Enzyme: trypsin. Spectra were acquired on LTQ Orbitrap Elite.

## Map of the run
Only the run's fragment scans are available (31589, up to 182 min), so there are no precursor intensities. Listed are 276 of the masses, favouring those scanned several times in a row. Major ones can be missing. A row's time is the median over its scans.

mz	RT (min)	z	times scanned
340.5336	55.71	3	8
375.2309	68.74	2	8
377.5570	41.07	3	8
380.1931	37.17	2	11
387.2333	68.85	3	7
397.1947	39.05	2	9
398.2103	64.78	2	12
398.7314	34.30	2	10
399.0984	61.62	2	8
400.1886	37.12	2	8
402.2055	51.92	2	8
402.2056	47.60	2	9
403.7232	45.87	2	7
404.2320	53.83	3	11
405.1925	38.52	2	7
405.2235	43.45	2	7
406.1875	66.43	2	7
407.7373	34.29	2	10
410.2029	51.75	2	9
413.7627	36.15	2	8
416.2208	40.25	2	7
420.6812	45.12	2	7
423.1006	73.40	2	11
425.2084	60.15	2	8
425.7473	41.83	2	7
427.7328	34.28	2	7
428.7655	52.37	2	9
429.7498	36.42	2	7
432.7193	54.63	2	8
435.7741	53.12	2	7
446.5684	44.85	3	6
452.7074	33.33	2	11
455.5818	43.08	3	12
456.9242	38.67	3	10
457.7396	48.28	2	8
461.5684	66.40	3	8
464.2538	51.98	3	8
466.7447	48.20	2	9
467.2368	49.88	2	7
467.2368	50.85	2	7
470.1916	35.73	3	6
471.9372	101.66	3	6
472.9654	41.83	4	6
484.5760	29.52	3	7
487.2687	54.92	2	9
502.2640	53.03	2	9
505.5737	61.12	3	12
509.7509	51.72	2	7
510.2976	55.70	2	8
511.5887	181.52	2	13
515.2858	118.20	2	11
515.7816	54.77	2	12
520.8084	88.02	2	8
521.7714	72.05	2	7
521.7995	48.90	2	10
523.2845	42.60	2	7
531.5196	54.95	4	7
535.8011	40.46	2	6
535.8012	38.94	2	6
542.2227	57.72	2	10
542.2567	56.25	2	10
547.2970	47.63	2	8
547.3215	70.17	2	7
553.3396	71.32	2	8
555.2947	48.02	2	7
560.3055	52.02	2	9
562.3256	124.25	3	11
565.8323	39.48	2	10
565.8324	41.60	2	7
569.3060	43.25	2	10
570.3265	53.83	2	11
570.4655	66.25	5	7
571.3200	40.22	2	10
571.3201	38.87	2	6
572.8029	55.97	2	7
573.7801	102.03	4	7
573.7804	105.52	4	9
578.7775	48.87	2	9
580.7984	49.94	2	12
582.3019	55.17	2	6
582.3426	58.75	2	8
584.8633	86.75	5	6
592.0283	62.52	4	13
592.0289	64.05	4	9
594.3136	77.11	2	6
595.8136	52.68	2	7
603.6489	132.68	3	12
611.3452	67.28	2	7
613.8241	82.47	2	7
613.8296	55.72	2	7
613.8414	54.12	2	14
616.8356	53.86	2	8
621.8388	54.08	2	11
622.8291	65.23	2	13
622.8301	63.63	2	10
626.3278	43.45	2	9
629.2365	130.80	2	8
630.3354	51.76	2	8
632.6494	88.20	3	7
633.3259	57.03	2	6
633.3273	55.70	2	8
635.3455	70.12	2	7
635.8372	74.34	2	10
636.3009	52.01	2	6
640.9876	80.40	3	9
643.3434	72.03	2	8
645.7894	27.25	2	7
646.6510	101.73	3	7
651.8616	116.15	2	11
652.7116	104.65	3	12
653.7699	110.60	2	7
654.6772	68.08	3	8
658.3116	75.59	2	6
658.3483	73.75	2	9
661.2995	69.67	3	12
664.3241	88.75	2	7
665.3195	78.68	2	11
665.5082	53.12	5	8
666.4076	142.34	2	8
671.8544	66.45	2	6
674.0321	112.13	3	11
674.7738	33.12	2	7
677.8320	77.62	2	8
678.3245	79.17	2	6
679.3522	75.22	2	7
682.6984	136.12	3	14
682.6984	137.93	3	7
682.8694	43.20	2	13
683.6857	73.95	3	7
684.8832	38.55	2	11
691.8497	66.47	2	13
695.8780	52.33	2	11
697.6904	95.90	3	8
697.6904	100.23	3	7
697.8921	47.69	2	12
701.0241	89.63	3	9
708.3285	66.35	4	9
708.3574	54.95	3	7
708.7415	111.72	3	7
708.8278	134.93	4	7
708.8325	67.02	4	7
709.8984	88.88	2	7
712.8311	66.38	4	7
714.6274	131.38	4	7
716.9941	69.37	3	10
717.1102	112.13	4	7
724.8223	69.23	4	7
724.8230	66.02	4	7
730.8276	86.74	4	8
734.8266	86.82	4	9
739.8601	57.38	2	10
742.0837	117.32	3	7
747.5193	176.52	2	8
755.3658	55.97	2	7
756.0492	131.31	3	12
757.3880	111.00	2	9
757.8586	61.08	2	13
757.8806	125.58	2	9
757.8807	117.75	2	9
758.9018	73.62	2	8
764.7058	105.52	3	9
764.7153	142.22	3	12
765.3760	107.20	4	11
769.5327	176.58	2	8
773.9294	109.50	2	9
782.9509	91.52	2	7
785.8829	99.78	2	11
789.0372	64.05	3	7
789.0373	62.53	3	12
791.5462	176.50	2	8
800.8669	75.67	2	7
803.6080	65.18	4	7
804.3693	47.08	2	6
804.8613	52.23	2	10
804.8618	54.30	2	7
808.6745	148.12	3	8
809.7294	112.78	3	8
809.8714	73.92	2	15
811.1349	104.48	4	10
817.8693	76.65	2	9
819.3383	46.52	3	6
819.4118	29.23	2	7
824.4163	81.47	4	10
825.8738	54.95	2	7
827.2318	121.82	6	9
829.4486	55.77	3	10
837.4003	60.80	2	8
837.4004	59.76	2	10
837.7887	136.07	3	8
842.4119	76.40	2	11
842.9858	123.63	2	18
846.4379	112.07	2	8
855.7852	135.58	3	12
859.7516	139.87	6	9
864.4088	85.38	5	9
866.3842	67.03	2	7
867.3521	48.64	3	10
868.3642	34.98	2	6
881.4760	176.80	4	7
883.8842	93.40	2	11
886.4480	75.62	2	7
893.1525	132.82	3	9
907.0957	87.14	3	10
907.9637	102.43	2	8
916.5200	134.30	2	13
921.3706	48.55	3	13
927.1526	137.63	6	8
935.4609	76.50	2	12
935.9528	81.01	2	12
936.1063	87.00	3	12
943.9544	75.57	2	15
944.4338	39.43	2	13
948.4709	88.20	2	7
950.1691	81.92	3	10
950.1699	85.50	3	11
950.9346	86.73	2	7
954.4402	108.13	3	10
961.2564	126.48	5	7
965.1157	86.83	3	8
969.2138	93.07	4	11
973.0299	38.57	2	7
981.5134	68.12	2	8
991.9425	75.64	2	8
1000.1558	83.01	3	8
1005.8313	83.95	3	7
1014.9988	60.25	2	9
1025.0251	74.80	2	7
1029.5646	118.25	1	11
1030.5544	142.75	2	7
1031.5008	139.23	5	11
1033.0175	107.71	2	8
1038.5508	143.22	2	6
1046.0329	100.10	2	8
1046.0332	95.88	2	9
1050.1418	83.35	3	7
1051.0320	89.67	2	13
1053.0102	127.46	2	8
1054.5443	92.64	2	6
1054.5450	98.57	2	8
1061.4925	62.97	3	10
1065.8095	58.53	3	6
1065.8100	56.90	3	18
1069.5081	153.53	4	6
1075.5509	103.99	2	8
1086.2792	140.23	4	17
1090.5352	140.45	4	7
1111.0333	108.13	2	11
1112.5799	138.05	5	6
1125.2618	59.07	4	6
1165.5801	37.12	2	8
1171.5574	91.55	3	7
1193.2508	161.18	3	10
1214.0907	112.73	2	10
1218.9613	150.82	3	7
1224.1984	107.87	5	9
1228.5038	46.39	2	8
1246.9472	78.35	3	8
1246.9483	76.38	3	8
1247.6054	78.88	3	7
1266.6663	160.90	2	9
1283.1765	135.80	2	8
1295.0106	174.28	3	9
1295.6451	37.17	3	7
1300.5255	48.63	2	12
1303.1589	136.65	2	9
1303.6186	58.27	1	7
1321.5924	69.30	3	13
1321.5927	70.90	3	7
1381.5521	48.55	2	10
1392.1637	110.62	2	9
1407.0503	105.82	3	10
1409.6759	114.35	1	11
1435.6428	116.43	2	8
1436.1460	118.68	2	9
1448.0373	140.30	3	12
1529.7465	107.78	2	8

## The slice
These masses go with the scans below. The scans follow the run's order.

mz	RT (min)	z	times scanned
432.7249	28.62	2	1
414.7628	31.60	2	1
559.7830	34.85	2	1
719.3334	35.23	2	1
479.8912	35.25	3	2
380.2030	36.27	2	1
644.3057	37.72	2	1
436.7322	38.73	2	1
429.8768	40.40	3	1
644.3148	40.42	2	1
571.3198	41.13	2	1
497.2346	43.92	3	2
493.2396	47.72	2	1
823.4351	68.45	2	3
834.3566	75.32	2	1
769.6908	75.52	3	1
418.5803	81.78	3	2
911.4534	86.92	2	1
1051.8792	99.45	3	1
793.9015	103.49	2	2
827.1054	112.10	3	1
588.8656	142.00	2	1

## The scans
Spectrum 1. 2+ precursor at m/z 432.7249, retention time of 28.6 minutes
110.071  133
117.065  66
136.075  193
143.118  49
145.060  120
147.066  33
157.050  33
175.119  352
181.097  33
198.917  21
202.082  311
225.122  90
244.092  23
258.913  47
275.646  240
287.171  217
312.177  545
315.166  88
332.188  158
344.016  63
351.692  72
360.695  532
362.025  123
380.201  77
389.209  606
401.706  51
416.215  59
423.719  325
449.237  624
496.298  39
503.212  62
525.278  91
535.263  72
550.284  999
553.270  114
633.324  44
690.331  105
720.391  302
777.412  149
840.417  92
Assignment: SGGLTHHR
ID confidence: almost certain, 99%
Annotation: 175.119 is y1, 312.177 is y2, 449.237 is y3, 550.284 is y4, 275.646 is y4^2+, 332.188 is y5^2+, 720.391 is y6, 360.695 is y6^2+, 777.412 is y7, 389.209 is y7^2+, 145.060 is b2, 202.082 is b3, 315.166 is b4, 416.215 is b5, 553.270 is b6, 690.331 is b7, 351.692 is y6-H2O^2+, 380.201 is y7-H2O^2+, 535.263 is b6-H2O, 117.065 is a2, 287.171 is a4, 525.278 is a6, 423.719 is p-H2O^2+, 110.071 is imm(H)

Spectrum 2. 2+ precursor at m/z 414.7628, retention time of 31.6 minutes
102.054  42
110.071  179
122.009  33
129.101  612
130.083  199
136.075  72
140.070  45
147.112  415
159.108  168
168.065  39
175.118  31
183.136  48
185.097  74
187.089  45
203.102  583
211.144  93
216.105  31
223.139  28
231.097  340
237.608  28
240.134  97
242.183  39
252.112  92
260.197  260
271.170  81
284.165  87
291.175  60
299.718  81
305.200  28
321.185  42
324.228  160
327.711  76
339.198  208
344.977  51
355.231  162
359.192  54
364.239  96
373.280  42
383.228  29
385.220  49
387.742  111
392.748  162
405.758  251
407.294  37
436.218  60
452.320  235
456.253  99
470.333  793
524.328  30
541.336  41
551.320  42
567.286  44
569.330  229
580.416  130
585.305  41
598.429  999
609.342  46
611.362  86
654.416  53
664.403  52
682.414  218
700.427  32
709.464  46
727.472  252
Assignment: TEKPILK
ID confidence: almost certain, 99%
Annotation: 147.112 is y1, 260.197 is y2, 373.280 is y3, 470.333 is y4, 598.429 is y5, 299.718 is y5^2+, 727.472 is y6, 364.239 is y6^2+, 231.097 is b2, 359.192 is b3, 569.330 is b5, 682.414 is b6, 129.101 is y1-H2O, 452.320 is y4-H2O, 709.464 is y6-H2O, 355.231 is y6-H2O^2+, 551.320 is b5-H2O, 664.403 is b6-H2O, 203.102 is a2, 541.336 is a5, 654.416 is a6, 405.758 is p-H2O^2+, 211.144 is int PI, 324.228 is int PIL, 102.054 is imm(E)

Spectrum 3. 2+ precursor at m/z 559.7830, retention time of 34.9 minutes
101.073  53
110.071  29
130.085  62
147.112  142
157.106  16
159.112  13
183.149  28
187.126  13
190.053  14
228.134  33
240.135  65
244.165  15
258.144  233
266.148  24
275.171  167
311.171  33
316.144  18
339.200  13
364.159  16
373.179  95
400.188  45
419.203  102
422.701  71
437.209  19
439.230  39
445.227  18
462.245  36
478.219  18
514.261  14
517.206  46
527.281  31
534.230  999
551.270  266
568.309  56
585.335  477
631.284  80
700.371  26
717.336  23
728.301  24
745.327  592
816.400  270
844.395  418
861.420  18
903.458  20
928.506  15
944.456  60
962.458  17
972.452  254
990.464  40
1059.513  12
Assignment: RFDDPNVQK
ID confidence: almost certain, 99%
Annotation: 147.112 is y1, 275.171 is y2, 585.335 is y5, 962.458 is y8, 419.203 is b3, 534.230 is b4, 631.284 is b5, 316.144 is b5^2+, 745.327 is b6, 844.395 is b7, 422.701 is b7^2+, 972.452 is b8, 130.085 is y1-NH3, 258.144 is y2-NH3, 568.309 is y5-NH3, 517.206 is b4-NH3, 728.301 is b6-NH3, 364.159 is b6-H2O^2+, 478.219 is b8-NH3^2+, 717.336 is a6, 816.400 is a7, 944.456 is a8, 551.270 is p-NH3^2+, 228.134 is int VQ, 311.171 is int PNV, 439.230 is int PNVQ

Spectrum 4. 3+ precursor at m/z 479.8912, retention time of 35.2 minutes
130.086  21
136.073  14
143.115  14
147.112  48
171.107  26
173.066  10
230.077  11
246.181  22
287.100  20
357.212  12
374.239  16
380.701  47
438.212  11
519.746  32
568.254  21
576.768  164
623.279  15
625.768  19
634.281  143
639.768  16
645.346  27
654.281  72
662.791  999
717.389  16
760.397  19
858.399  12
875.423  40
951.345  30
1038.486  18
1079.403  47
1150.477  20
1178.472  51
Assignment: IGDNYDDRDQVK
ID confidence: almost certain, 99%
Annotation: 147.112 is y1, 246.181 is y2, 374.239 is y3, 760.397 is y6, 380.701 is y6^2+, 875.423 is y7, 438.212 is y7^2+, 1038.486 is y8, 519.746 is y8^2+, 576.768 is y9^2+, 634.281 is y10^2+, 662.791 is y11^2+, 130.086 is y1-NH3, 357.212 is y3-NH3, 858.399 is y7-NH3, 568.254 is y9-NH3^2+, 625.768 is y10-NH3^2+, 654.281 is y11-NH3^2+, 230.077 is int DN, 287.100 is int GDN

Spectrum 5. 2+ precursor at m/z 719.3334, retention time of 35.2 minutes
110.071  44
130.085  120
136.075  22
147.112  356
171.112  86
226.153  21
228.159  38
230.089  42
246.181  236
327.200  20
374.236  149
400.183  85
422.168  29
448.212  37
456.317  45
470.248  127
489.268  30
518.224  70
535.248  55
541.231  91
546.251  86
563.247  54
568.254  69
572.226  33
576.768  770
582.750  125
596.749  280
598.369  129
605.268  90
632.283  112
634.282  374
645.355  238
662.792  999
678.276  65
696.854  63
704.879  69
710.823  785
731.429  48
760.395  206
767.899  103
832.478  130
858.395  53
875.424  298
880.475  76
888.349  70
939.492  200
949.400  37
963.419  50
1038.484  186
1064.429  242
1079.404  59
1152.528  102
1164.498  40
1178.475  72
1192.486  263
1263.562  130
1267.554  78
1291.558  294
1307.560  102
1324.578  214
Same neutral mass as scan 4, in a different charge state and at about the same time. Shared peaks include that scan's y2, y3, y6, y7, y8, y9^2+, y10^2+ and y11^2+.
Assignment: IGDNYDDRDQVK
ID confidence: almost certain, 99%
Annotation: 147.112 is y1, 246.181 is y2, 374.236 is y3, 489.268 is y4, 760.395 is y6, 875.424 is y7, 1038.484 is y8, 1152.528 is y9, 576.768 is y9^2+, 1267.554 is y10, 634.282 is y10^2+, 1324.578 is y11, 662.792 is y11^2+, 171.112 is b2, 400.183 is b4, 563.247 is b5, 678.276 is b6, 949.400 is b8, 1064.429 is b9, 1192.486 is b10, 596.749 is b10^2+, 1291.558 is b11, 130.085 is y1-NH3, 858.395 is y7-NH3, 568.254 is y9-NH3^2+, 1307.560 is y11-NH3, 535.248 is a5, 1164.498 is a10, 1263.562 is a11, 710.823 is p-NH3^2+, 136.075 is imm(Y)

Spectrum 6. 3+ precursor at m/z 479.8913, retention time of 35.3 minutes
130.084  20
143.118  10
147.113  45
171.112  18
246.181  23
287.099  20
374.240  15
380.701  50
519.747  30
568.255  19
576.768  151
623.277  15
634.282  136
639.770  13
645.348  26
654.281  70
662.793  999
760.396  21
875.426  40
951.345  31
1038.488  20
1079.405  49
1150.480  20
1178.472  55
The same neutral mass as scan 5, at another charge and at about the same time. The peaks in common include scan 5's y2, y3, y6, y7, y8, y9^2+, y10^2+ and y11^2+.
Assignment: IGDNYDDRDQVK
ID confidence: almost certain, 99%
Annotation: 147.113 is y1, 246.181 is y2, 374.240 is y3, 760.396 is y6, 380.701 is y6^2+, 875.426 is y7, 1038.488 is y8, 519.747 is y8^2+, 576.768 is y9^2+, 634.282 is y10^2+, 662.793 is y11^2+, 171.112 is b2, 568.255 is y9-NH3^2+, 654.281 is y11-NH3^2+, 143.118 is a2, 287.099 is int GDN

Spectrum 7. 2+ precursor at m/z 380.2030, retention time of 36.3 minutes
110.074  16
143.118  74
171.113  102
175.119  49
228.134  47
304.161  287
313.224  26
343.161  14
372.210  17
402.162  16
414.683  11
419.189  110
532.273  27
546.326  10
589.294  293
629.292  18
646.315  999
Assignment: LGGIDER
ID confidence: almost certain, 99%
Annotation: 175.119 is y1, 304.161 is y2, 419.189 is y3, 532.273 is y4, 589.294 is y5, 646.315 is y6, 171.113 is b2, 228.134 is b3, 402.162 is y3-NH3, 629.292 is y6-NH3, 143.118 is a2, 343.161 is int GGID

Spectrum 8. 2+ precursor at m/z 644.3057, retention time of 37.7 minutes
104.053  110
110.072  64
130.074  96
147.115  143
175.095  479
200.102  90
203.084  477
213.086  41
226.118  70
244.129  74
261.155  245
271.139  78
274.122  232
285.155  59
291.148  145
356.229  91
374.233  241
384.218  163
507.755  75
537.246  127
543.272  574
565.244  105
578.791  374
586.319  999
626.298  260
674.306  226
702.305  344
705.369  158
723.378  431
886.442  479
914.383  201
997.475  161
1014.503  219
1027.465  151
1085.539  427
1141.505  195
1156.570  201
Assignment: MAAQYHPDINK
ID confidence: highly likely, 90%
Annotation: 147.115 is y1, 261.155 is y2, 586.319 is y5, 723.378 is y6, 886.442 is y7, 1014.503 is y8, 507.755 is y8^2+, 1085.539 is y9, 543.272 is y9^2+, 1156.570 is y10, 578.791 is y10^2+, 203.084 is b2, 274.122 is b3, 565.244 is b5, 702.305 is b6, 914.383 is b8, 1027.465 is b9, 1141.505 is b10, 244.129 is y2-NH3, 356.229 is y3-H2O, 705.369 is y6-H2O, 997.475 is y8-NH3, 537.246 is a5, 674.306 is a6, 200.102 is int AQ, 213.086 is int PD, 271.139 is int AAQ, 104.053 is imm(M), 110.072 is imm(H)

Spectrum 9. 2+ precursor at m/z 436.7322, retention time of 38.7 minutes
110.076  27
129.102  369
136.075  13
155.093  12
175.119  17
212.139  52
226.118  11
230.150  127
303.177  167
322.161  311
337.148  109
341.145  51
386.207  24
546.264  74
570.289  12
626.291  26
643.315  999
Assignment: TKPGADQR
ID confidence: almost certain, 99%
Annotation: 175.119 is y1, 303.177 is y2, 546.264 is y5, 643.315 is y6, 322.161 is y6^2+, 386.207 is y7^2+, 230.150 is b2, 570.289 is b6, 626.291 is y6-NH3, 212.139 is b2-H2O, 226.118 is int PGA, 341.145 is int PGAD

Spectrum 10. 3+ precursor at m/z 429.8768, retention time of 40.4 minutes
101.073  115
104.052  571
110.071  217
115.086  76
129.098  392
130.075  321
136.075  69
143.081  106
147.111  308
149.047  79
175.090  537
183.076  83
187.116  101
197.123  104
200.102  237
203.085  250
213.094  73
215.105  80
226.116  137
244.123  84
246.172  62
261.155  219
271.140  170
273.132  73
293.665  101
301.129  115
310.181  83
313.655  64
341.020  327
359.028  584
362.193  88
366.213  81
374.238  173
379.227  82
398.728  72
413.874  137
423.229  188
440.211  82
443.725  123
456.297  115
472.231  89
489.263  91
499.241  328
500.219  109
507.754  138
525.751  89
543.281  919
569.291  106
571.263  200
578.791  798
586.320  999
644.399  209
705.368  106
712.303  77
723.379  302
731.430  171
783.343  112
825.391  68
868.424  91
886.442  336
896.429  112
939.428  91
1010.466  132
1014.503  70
The same neutral mass as scan 8, at another charge, but 3 min later. Shared peaks include that scan's y1, y2, y5, y6, y7, y8, y8^2+ and y10^2+.
Assignment: MAAQYHPDINK
ID confidence: almost certain, 99%
Annotation: 147.111 is y1, 261.155 is y2, 374.238 is y3, 489.263 is y4, 586.320 is y5, 293.665 is y5^2+, 723.379 is y6, 362.193 is y6^2+, 886.442 is y7, 443.725 is y7^2+, 1014.503 is y8, 507.754 is y8^2+, 578.791 is y10^2+, 203.085 is b2, 571.263 is b10^2+, 569.291 is y5-NH3, 705.368 is y6-H2O, 868.424 is y7-H2O, 499.241 is y8-NH3^2+, 175.090 is a2, 115.086 is int AA-CO, 143.081 is int AA, 200.102 is int AQ, 271.140 is int AAQ, 273.132 is int YH-CO, 301.129 is int YH, 440.211 is int PDIN, 104.052 is imm(M), 110.071 is imm(H), 136.075 is imm(Y)

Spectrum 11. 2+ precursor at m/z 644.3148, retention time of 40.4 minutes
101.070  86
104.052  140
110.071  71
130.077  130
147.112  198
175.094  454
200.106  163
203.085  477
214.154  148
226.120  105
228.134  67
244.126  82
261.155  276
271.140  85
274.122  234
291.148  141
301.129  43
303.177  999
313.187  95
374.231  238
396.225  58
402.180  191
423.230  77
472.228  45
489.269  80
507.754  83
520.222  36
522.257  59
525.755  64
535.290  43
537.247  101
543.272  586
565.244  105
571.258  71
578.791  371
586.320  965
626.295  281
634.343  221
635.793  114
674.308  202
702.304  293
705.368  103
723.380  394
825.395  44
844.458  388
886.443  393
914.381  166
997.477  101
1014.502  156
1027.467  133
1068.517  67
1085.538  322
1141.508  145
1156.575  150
The same neutral mass as scan 10, at another charge and at about the same time. The peaks in common include scan 10's y2, y4, y5, y6, y7, y8, y8^2+ and y10^2+.
Assignment: MAAQYHPDINK
ID confidence: highly likely, 90%
Annotation: 147.112 is y1, 261.155 is y2, 489.269 is y4, 586.320 is y5, 723.380 is y6, 886.443 is y7, 1014.502 is y8, 507.754 is y8^2+, 1085.538 is y9, 543.272 is y9^2+, 1156.575 is y10, 578.791 is y10^2+, 203.085 is b2, 274.122 is b3, 402.180 is b4, 565.244 is b5, 702.304 is b6, 914.381 is b8, 1027.467 is b9, 1141.508 is b10, 571.258 is b10^2+, 244.126 is y2-NH3, 705.368 is y6-H2O, 997.477 is y8-NH3, 1068.517 is y9-NH3, 537.247 is a5, 674.308 is a6, 635.793 is p-NH3^2+, 228.134 is int IN, 271.140 is int AAQ, 301.129 is int YH, 101.070 is imm(Q), 104.052 is imm(M), 110.071 is imm(H)

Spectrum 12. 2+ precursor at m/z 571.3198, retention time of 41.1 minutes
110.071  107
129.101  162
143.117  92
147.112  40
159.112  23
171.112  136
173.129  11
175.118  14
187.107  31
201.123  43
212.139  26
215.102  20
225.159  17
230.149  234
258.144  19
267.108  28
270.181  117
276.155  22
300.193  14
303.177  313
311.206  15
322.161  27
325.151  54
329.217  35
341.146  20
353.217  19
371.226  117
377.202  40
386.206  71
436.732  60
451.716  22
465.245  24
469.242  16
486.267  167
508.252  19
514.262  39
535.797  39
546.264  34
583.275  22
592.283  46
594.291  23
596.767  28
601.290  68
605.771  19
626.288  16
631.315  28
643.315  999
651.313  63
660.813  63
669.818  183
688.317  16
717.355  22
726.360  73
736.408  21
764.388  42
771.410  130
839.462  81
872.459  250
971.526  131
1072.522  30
Compared with scan 9, this peptide measures about 269.18 Da heavier. The peaks in common include that scan's y1, y2, y5, y6, y6^2+ and y7^2+. Moved by the same mass: scan 9's b6 to 839.462 (b9 here).
Assignment: AVVTKPGADQR
ID confidence: almost certain, 99%
Annotation: 175.118 is y1, 303.177 is y2, 546.264 is y5, 643.315 is y6, 322.161 is y6^2+, 771.410 is y7, 386.206 is y7^2+, 872.459 is y8, 436.732 is y8^2+, 971.526 is y9, 486.267 is y9^2+, 535.797 is y10^2+, 171.112 is b2, 270.181 is b3, 371.226 is b4, 839.462 is b9, 626.288 is y6-NH3, 377.202 is y7-H2O^2+, 353.217 is b4-H2O, 143.117 is a2, 173.129 is int VT-CO, 201.123 is int VT, 212.139 is int TK-H2O, 230.149 is int TK, 300.193 is int VVT, 311.206 is int VTK-H2O, 329.217 is int VTK, 341.146 is int PGAD

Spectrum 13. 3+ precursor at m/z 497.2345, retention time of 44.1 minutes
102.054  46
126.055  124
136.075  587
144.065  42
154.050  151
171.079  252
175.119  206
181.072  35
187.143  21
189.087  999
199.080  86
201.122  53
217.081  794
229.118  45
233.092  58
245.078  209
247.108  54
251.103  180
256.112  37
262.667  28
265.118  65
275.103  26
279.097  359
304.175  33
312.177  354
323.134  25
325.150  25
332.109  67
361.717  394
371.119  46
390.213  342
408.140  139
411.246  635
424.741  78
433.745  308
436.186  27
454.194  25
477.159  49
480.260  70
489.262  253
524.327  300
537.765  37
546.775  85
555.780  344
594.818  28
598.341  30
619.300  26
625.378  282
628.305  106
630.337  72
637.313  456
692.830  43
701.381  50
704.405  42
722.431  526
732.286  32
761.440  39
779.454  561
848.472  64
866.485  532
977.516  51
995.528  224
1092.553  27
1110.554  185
Assignment: SEYDESGPTIVHR
ID confidence: almost certain, 99%
Annotation: 175.119 is y1, 312.177 is y2, 411.246 is y3, 524.327 is y4, 262.667 is y4^2+, 625.378 is y5, 722.431 is y6, 361.717 is y6^2+, 779.454 is y7, 866.485 is y8, 433.745 is y8^2+, 995.528 is y9, 1110.554 is y10, 555.780 is y10^2+, 637.313 is y11^2+, 217.081 is b2, 761.440 is y7-H2O, 848.472 is y8-H2O, 424.741 is y8-H2O^2+, 977.516 is y9-H2O, 489.262 is y9-H2O^2+, 1092.553 is y10-H2O, 546.775 is y10-H2O^2+, 628.305 is y11-H2O^2+, 692.830 is y12-H2O^2+, 477.159 is b4-H2O, 189.087 is a2, 245.078 is int DE, 251.103 is int YD-CO, 279.097 is int YD, 332.109 is int DES, 408.140 is int EYD, 102.054 is imm(E), 136.075 is imm(Y)

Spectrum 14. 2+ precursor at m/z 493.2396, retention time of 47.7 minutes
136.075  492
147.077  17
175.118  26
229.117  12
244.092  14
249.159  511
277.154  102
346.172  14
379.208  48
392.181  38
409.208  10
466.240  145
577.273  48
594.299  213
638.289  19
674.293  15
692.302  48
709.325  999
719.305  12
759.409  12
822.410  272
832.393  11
Assignment: YLDQSGFR
ID confidence: almost certain, 99%
Annotation: 175.118 is y1, 379.208 is y3, 466.240 is y4, 594.299 is y5, 709.325 is y6, 822.410 is y7, 277.154 is b2, 392.181 is b3, 577.273 is y5-NH3, 692.302 is y6-NH3, 249.159 is a2, 229.117 is int LD, 244.092 is int DQ, 136.075 is imm(Y)

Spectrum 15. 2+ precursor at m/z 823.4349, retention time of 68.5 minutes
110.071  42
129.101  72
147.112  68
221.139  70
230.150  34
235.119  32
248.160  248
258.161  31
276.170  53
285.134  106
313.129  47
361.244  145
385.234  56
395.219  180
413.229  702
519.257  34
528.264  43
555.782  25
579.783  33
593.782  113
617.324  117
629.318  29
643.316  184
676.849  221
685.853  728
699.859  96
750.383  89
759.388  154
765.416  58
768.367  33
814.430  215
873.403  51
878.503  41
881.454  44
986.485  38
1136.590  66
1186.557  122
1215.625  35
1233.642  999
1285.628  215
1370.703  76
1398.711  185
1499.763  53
Assignment: KFHPEEISSMVLTK
ID confidence: almost certain, 99%
Annotation: 147.112 is y1, 248.160 is y2, 361.244 is y3, 765.416 is y7, 878.503 is y8, 1136.590 is y10, 1233.642 is y11, 617.324 is y11^2+, 1370.703 is y12, 685.853 is y12^2+, 759.388 is y13^2+, 276.170 is b2, 413.229 is b3, 768.367 is b6, 881.454 is b7, 528.264 is b9^2+, 1186.557 is b10, 593.782 is b10^2+, 1285.628 is b11, 643.316 is b11^2+, 1398.711 is b12, 699.859 is b12^2+, 1499.763 is b13, 750.383 is b13^2+, 129.101 is y1-H2O, 230.150 is y2-H2O, 1215.625 is y11-H2O, 676.849 is y12-H2O^2+, 258.161 is b2-H2O, 395.219 is b3-H2O, 519.257 is b9-H2O^2+, 385.234 is a3, 814.430 is p-H2O^2+, 235.119 is int HP, 285.134 is int FH, 110.071 is imm(H)

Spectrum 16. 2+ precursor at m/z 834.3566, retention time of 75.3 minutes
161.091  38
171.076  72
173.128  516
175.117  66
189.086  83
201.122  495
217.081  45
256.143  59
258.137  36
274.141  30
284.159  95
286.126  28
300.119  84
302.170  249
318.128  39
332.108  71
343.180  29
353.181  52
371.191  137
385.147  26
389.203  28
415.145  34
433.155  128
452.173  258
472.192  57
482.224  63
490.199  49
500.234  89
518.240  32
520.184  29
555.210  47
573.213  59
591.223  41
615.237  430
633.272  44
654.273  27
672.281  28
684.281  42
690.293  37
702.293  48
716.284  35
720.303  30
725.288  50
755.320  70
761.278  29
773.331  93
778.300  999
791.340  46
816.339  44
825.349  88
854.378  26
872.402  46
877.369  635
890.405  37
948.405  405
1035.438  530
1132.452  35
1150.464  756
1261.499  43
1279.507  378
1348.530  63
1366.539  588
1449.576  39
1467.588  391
Assignment: SLTSEDSAVYYC[+45.9877]AGR
ID confidence: almost certain, 99%
Annotation: 175.117 is y1, 452.173 is y4, 615.237 is y5, 778.300 is y6, 877.369 is y7, 948.405 is y8, 1035.438 is y9, 1150.464 is y10, 1279.507 is y11, 1366.539 is y12, 1467.588 is y13, 201.122 is b2, 302.170 is b3, 389.203 is b4, 518.240 is b5, 633.272 is b6, 720.303 is b7, 791.340 is b8, 890.405 is b9, 761.278 is y6-NH3, 1132.452 is y10-H2O, 1261.499 is y11-H2O, 1348.530 is y12-H2O, 1449.576 is y13-H2O, 725.288 is y13-H2O^2+, 284.159 is b3-H2O, 371.191 is b4-H2O, 500.234 is b5-H2O, 702.293 is b7-H2O, 773.331 is b8-H2O, 872.402 is b9-H2O, 173.128 is a2, 825.349 is p-H2O^2+, 161.091 is int TS-CO, 171.076 is int TS-H2O, 189.086 is int TS, 217.081 is int SE, 300.119 is int TSE-H2O, 318.128 is int TSE, 332.108 is int SED, 433.155 is int TSED

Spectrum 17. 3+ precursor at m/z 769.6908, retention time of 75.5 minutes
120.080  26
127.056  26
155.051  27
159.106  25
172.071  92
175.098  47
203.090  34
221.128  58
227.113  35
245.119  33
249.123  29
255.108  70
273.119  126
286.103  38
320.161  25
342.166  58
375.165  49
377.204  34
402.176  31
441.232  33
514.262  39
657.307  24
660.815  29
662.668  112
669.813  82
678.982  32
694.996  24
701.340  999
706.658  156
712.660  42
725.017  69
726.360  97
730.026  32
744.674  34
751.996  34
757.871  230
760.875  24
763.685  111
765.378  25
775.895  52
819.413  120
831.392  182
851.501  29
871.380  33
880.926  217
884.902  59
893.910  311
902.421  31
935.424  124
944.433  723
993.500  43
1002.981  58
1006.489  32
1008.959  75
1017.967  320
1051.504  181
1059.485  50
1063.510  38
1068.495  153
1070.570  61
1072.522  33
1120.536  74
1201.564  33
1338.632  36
Assignment: GNTFTC[+45.9877]SVLHEGLHNHHTEK
ID confidence: highly likely, 90%
Annotation: 377.204 is y3, 514.262 is y4, 902.421 is y7, 1072.522 is y9, 1201.564 is y10, 1338.632 is y11, 669.813 is y11^2+, 726.360 is y12^2+, 775.895 is y13^2+, 819.413 is y14^2+, 893.910 is y15^2+, 944.433 is y16^2+, 1017.967 is y17^2+, 678.982 is y17^3+, 1068.495 is y18^2+, 712.660 is y18^3+, 172.071 is b2, 273.119 is b3, 249.123 is y4-NH3^2+, 660.815 is y11-H2O^2+, 884.902 is y15-H2O^2+, 935.424 is y16-H2O^2+, 1008.959 is y17-H2O^2+, 1059.485 is y18-H2O^2+, 255.108 is b3-H2O, 402.176 is b4-H2O, 763.685 is p-H2O^3+, 120.080 is imm(F)

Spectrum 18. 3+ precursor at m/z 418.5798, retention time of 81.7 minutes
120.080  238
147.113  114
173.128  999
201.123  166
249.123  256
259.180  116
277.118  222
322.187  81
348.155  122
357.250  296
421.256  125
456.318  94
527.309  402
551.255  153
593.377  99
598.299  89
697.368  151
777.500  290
Assignment: TVFEALHVPIK
ID confidence: almost certain, 99%
Annotation: 147.113 is y1, 357.250 is y3, 456.318 is y4, 593.377 is y5, 777.500 is y7, 527.309 is y9^2+, 201.123 is b2, 173.128 is a2, 249.123 is int FE-CO, 277.118 is int FE, 322.187 is int ALH, 348.155 is int FEA, 421.256 is int ALHV, 120.080 is imm(F)

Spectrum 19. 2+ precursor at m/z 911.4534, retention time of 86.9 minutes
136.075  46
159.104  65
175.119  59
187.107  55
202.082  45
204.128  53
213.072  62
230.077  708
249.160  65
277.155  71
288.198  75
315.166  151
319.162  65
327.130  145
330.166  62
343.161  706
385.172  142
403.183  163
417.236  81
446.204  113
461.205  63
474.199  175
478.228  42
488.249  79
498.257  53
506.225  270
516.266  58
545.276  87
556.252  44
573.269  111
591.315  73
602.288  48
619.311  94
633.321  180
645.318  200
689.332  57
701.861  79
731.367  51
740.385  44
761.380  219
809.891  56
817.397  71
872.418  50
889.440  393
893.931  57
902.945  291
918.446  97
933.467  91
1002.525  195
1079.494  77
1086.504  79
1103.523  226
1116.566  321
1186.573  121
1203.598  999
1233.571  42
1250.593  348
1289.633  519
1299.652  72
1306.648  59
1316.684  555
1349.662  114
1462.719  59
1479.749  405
Assignment: DNIYLSNLQQSEELR
ID confidence: almost certain, 99%
Annotation: 175.119 is y1, 633.321 is y5, 761.380 is y6, 889.440 is y7, 1002.525 is y8, 1116.566 is y9, 1203.598 is y10, 1316.684 is y11, 1479.749 is y12, 740.385 is y12^2+, 230.077 is b2, 343.161 is b3, 506.225 is b4, 619.311 is b5, 933.467 is b8, 872.418 is y7-NH3, 1186.573 is y10-NH3, 1299.652 is y11-NH3, 1462.719 is y12-NH3, 731.367 is y12-H2O^2+, 602.288 is b5-NH3, 202.082 is a2, 315.166 is a3, 478.228 is a4, 591.315 is a5, 902.945 is p-NH3^2+, 249.160 is int IY-CO, 277.155 is int IY, 136.075 is imm(Y)

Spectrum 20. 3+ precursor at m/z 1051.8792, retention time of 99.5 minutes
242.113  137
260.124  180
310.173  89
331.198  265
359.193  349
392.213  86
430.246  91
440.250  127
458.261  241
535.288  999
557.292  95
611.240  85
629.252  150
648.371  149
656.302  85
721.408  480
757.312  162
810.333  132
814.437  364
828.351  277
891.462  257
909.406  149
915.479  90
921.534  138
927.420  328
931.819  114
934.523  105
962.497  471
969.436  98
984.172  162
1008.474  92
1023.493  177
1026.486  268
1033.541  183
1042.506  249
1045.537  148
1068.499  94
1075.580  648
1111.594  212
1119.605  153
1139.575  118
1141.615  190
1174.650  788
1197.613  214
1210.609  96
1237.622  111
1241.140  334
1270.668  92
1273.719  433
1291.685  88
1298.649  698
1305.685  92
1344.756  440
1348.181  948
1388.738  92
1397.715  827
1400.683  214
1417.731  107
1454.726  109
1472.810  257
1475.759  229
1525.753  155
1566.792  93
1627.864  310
Assignment: TTGVVVDSGDGVTHTVPIFEGYSLPHAIQR via the M+1 peak
ID confidence: highly likely, 90%
Annotation: 721.408 is y6, 921.534 is y8, 1141.615 is y10, 1270.668 is y11, 1417.731 is y12, 1627.864 is y14, 814.437 is y14^2+, 1033.541 is y18^2+, 1111.594 is y20^2+, 1197.613 is y22^2+, 1241.140 is y23^2+, 1298.649 is y24^2+, 1348.181 is y25^2+, 1397.715 is y26^2+, 1475.759 is y28^2+, 984.172 is y28^3+, 260.124 is b3, 359.193 is b4, 458.261 is b5, 1525.753 is b16, 242.113 is b3-H2O, 440.250 is b5-H2O, 331.198 is a4, 1045.537 is p-H2O^3+

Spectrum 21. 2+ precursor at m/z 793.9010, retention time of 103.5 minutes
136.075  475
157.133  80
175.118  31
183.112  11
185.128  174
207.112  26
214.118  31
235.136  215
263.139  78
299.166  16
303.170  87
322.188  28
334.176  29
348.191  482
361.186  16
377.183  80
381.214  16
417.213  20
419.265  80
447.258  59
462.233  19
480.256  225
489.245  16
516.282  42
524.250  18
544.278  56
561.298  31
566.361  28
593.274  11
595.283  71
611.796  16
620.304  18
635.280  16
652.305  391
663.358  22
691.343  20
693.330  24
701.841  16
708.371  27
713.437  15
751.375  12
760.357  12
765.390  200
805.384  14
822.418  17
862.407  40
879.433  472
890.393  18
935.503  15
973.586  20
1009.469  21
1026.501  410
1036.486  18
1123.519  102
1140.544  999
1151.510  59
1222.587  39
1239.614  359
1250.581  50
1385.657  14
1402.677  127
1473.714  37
Assignment: LAYVNFNLGDGTFR
ID confidence: almost certain, 99%
Annotation: 175.118 is y1, 322.188 is y2, 480.256 is y4, 595.283 is y5, 652.305 is y6, 765.390 is y7, 879.433 is y8, 1026.501 is y9, 1140.544 is y10, 1239.614 is y11, 620.304 is y11^2+, 1402.677 is y12, 701.841 is y12^2+, 1473.714 is y13, 185.128 is b2, 348.191 is b3, 447.258 is b4, 561.298 is b5, 708.371 is b6, 822.418 is b7, 935.503 is b8, 635.280 is y6-NH3, 862.407 is y8-NH3, 1009.469 is y9-NH3, 1123.519 is y10-NH3, 1222.587 is y11-NH3, 611.796 is y11-NH3^2+, 1385.657 is y12-NH3, 693.330 is y12-NH3^2+, 544.278 is b5-NH3, 691.343 is b6-NH3, 805.384 is b7-NH3, 157.133 is a2, 419.265 is a4, 214.118 is int VN, 263.139 is int YV, 334.176 is int AYV, 361.186 is int VNF, 377.183 is int YVN, 489.245 is int NFNL, 524.250 is int YVNF, 136.075 is imm(Y)

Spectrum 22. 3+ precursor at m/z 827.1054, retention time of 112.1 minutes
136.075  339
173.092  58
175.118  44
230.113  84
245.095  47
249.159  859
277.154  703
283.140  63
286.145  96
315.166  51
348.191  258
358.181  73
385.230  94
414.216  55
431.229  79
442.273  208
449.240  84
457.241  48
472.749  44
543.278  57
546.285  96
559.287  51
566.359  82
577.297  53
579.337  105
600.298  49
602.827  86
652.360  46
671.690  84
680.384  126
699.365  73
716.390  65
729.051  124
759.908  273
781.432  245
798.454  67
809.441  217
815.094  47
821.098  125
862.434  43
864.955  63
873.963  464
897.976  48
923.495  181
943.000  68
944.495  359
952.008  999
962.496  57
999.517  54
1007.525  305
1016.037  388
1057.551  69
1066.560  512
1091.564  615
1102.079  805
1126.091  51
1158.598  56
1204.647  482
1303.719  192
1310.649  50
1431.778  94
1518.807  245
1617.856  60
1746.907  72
Assignment: YLATQGVEVSQVIFYTTHGPIR
ID confidence: about even, 50%
Other candidates: YIATQGVEVSQVIFYTTHGPIR, about even, 50%
The I/L forms fit the peaks equally well.
Annotation for the first candidate: 175.118 is y1, 442.273 is y4, 579.337 is y5, 680.384 is y6, 781.432 is y7, 944.495 is y8, 472.749 is y8^2+, 1091.564 is y9, 546.285 is y9^2+, 1204.647 is y10, 602.827 is y10^2+, 1303.719 is y11, 652.360 is y11^2+, 1431.778 is y12, 716.390 is y12^2+, 1518.807 is y13, 759.908 is y13^2+, 809.441 is y14^2+, 1746.907 is y15, 873.963 is y15^2+, 923.495 is y16^2+, 952.008 is y17^2+, 1016.037 is y18^2+, 1066.560 is y19^2+, 1102.079 is y20^2+, 277.154 is b2, 348.191 is b3, 449.240 is b4, 577.297 is b5, 862.434 is b8, 864.955 is y15-H2O^2+, 943.000 is y17-H2O^2+, 1007.525 is y18-NH3^2+, 1057.551 is y19-H2O^2+, 431.229 is b4-H2O, 559.287 is b5-H2O, 249.159 is a2, 821.098 is p-H2O^3+, 173.092 is int AT, 230.113 is int TQ, 315.166 is int VSQ, 136.075 is imm(Y)

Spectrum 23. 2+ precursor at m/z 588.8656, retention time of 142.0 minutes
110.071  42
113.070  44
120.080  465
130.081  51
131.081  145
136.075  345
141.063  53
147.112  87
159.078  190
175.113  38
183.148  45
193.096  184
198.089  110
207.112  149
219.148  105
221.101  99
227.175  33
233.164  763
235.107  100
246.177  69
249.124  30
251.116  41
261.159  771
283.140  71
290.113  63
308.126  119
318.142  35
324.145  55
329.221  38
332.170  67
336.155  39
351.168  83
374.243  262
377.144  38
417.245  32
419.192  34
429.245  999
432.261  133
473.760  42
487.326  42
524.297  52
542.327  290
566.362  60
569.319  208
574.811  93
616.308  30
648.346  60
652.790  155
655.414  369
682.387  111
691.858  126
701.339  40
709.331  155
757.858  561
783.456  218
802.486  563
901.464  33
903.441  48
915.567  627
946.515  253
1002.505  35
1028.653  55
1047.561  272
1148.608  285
Assignment: FILALMLLNK via the M+1 peak
ID confidence: highly likely, 85%
Other candidates: FLFLLLGPAGK via the M+1 peak, less likely, 10%
More than one peptide fits the precursor and some of the fragments.
Annotation for the first candidate: 147.112 is y1, 487.326 is y4, 1028.653 is y9, 261.159 is b2, 374.243 is b3, 802.486 is b7, 915.567 is b8, 233.164 is a2, 120.080 is imm(F)

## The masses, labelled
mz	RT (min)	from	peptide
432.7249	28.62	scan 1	SGGLTHHR
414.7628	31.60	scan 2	TEKPILK
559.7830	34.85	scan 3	RFDDPNVQK
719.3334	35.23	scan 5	IGDNYDDRDQVK
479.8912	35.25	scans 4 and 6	IGDNYDDRDQVK
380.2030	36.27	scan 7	LGGIDER
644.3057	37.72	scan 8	MAAQYHPDINK
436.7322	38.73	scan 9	TKPGADQR
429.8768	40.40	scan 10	MAAQYHPDINK
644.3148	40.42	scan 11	MAAQYHPDINK
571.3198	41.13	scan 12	AVVTKPGADQR
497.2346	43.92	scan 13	SEYDESGPTIVHR
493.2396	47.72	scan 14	YLDQSGFR
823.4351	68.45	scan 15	KFHPEEISSMVLTK
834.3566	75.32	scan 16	SLTSEDSAVYYC[+45.9877]AGR
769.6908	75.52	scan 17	GNTFTC[+45.9877]SVLHEGLHNHHTEK
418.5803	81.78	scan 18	TVFEALHVPIK
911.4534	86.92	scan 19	DNIYLSNLQQSEELR
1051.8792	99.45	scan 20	TTGVVVDSGDGVTHTVPIFEGYSLPHAIQR via the M+1 peak
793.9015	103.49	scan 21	LAYVNFNLGDGTFR
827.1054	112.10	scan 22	YLATQGVEVSQVIFYTTHGPIR (I or L uncertain)
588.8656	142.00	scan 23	FILALMLLNK via the M+1 peak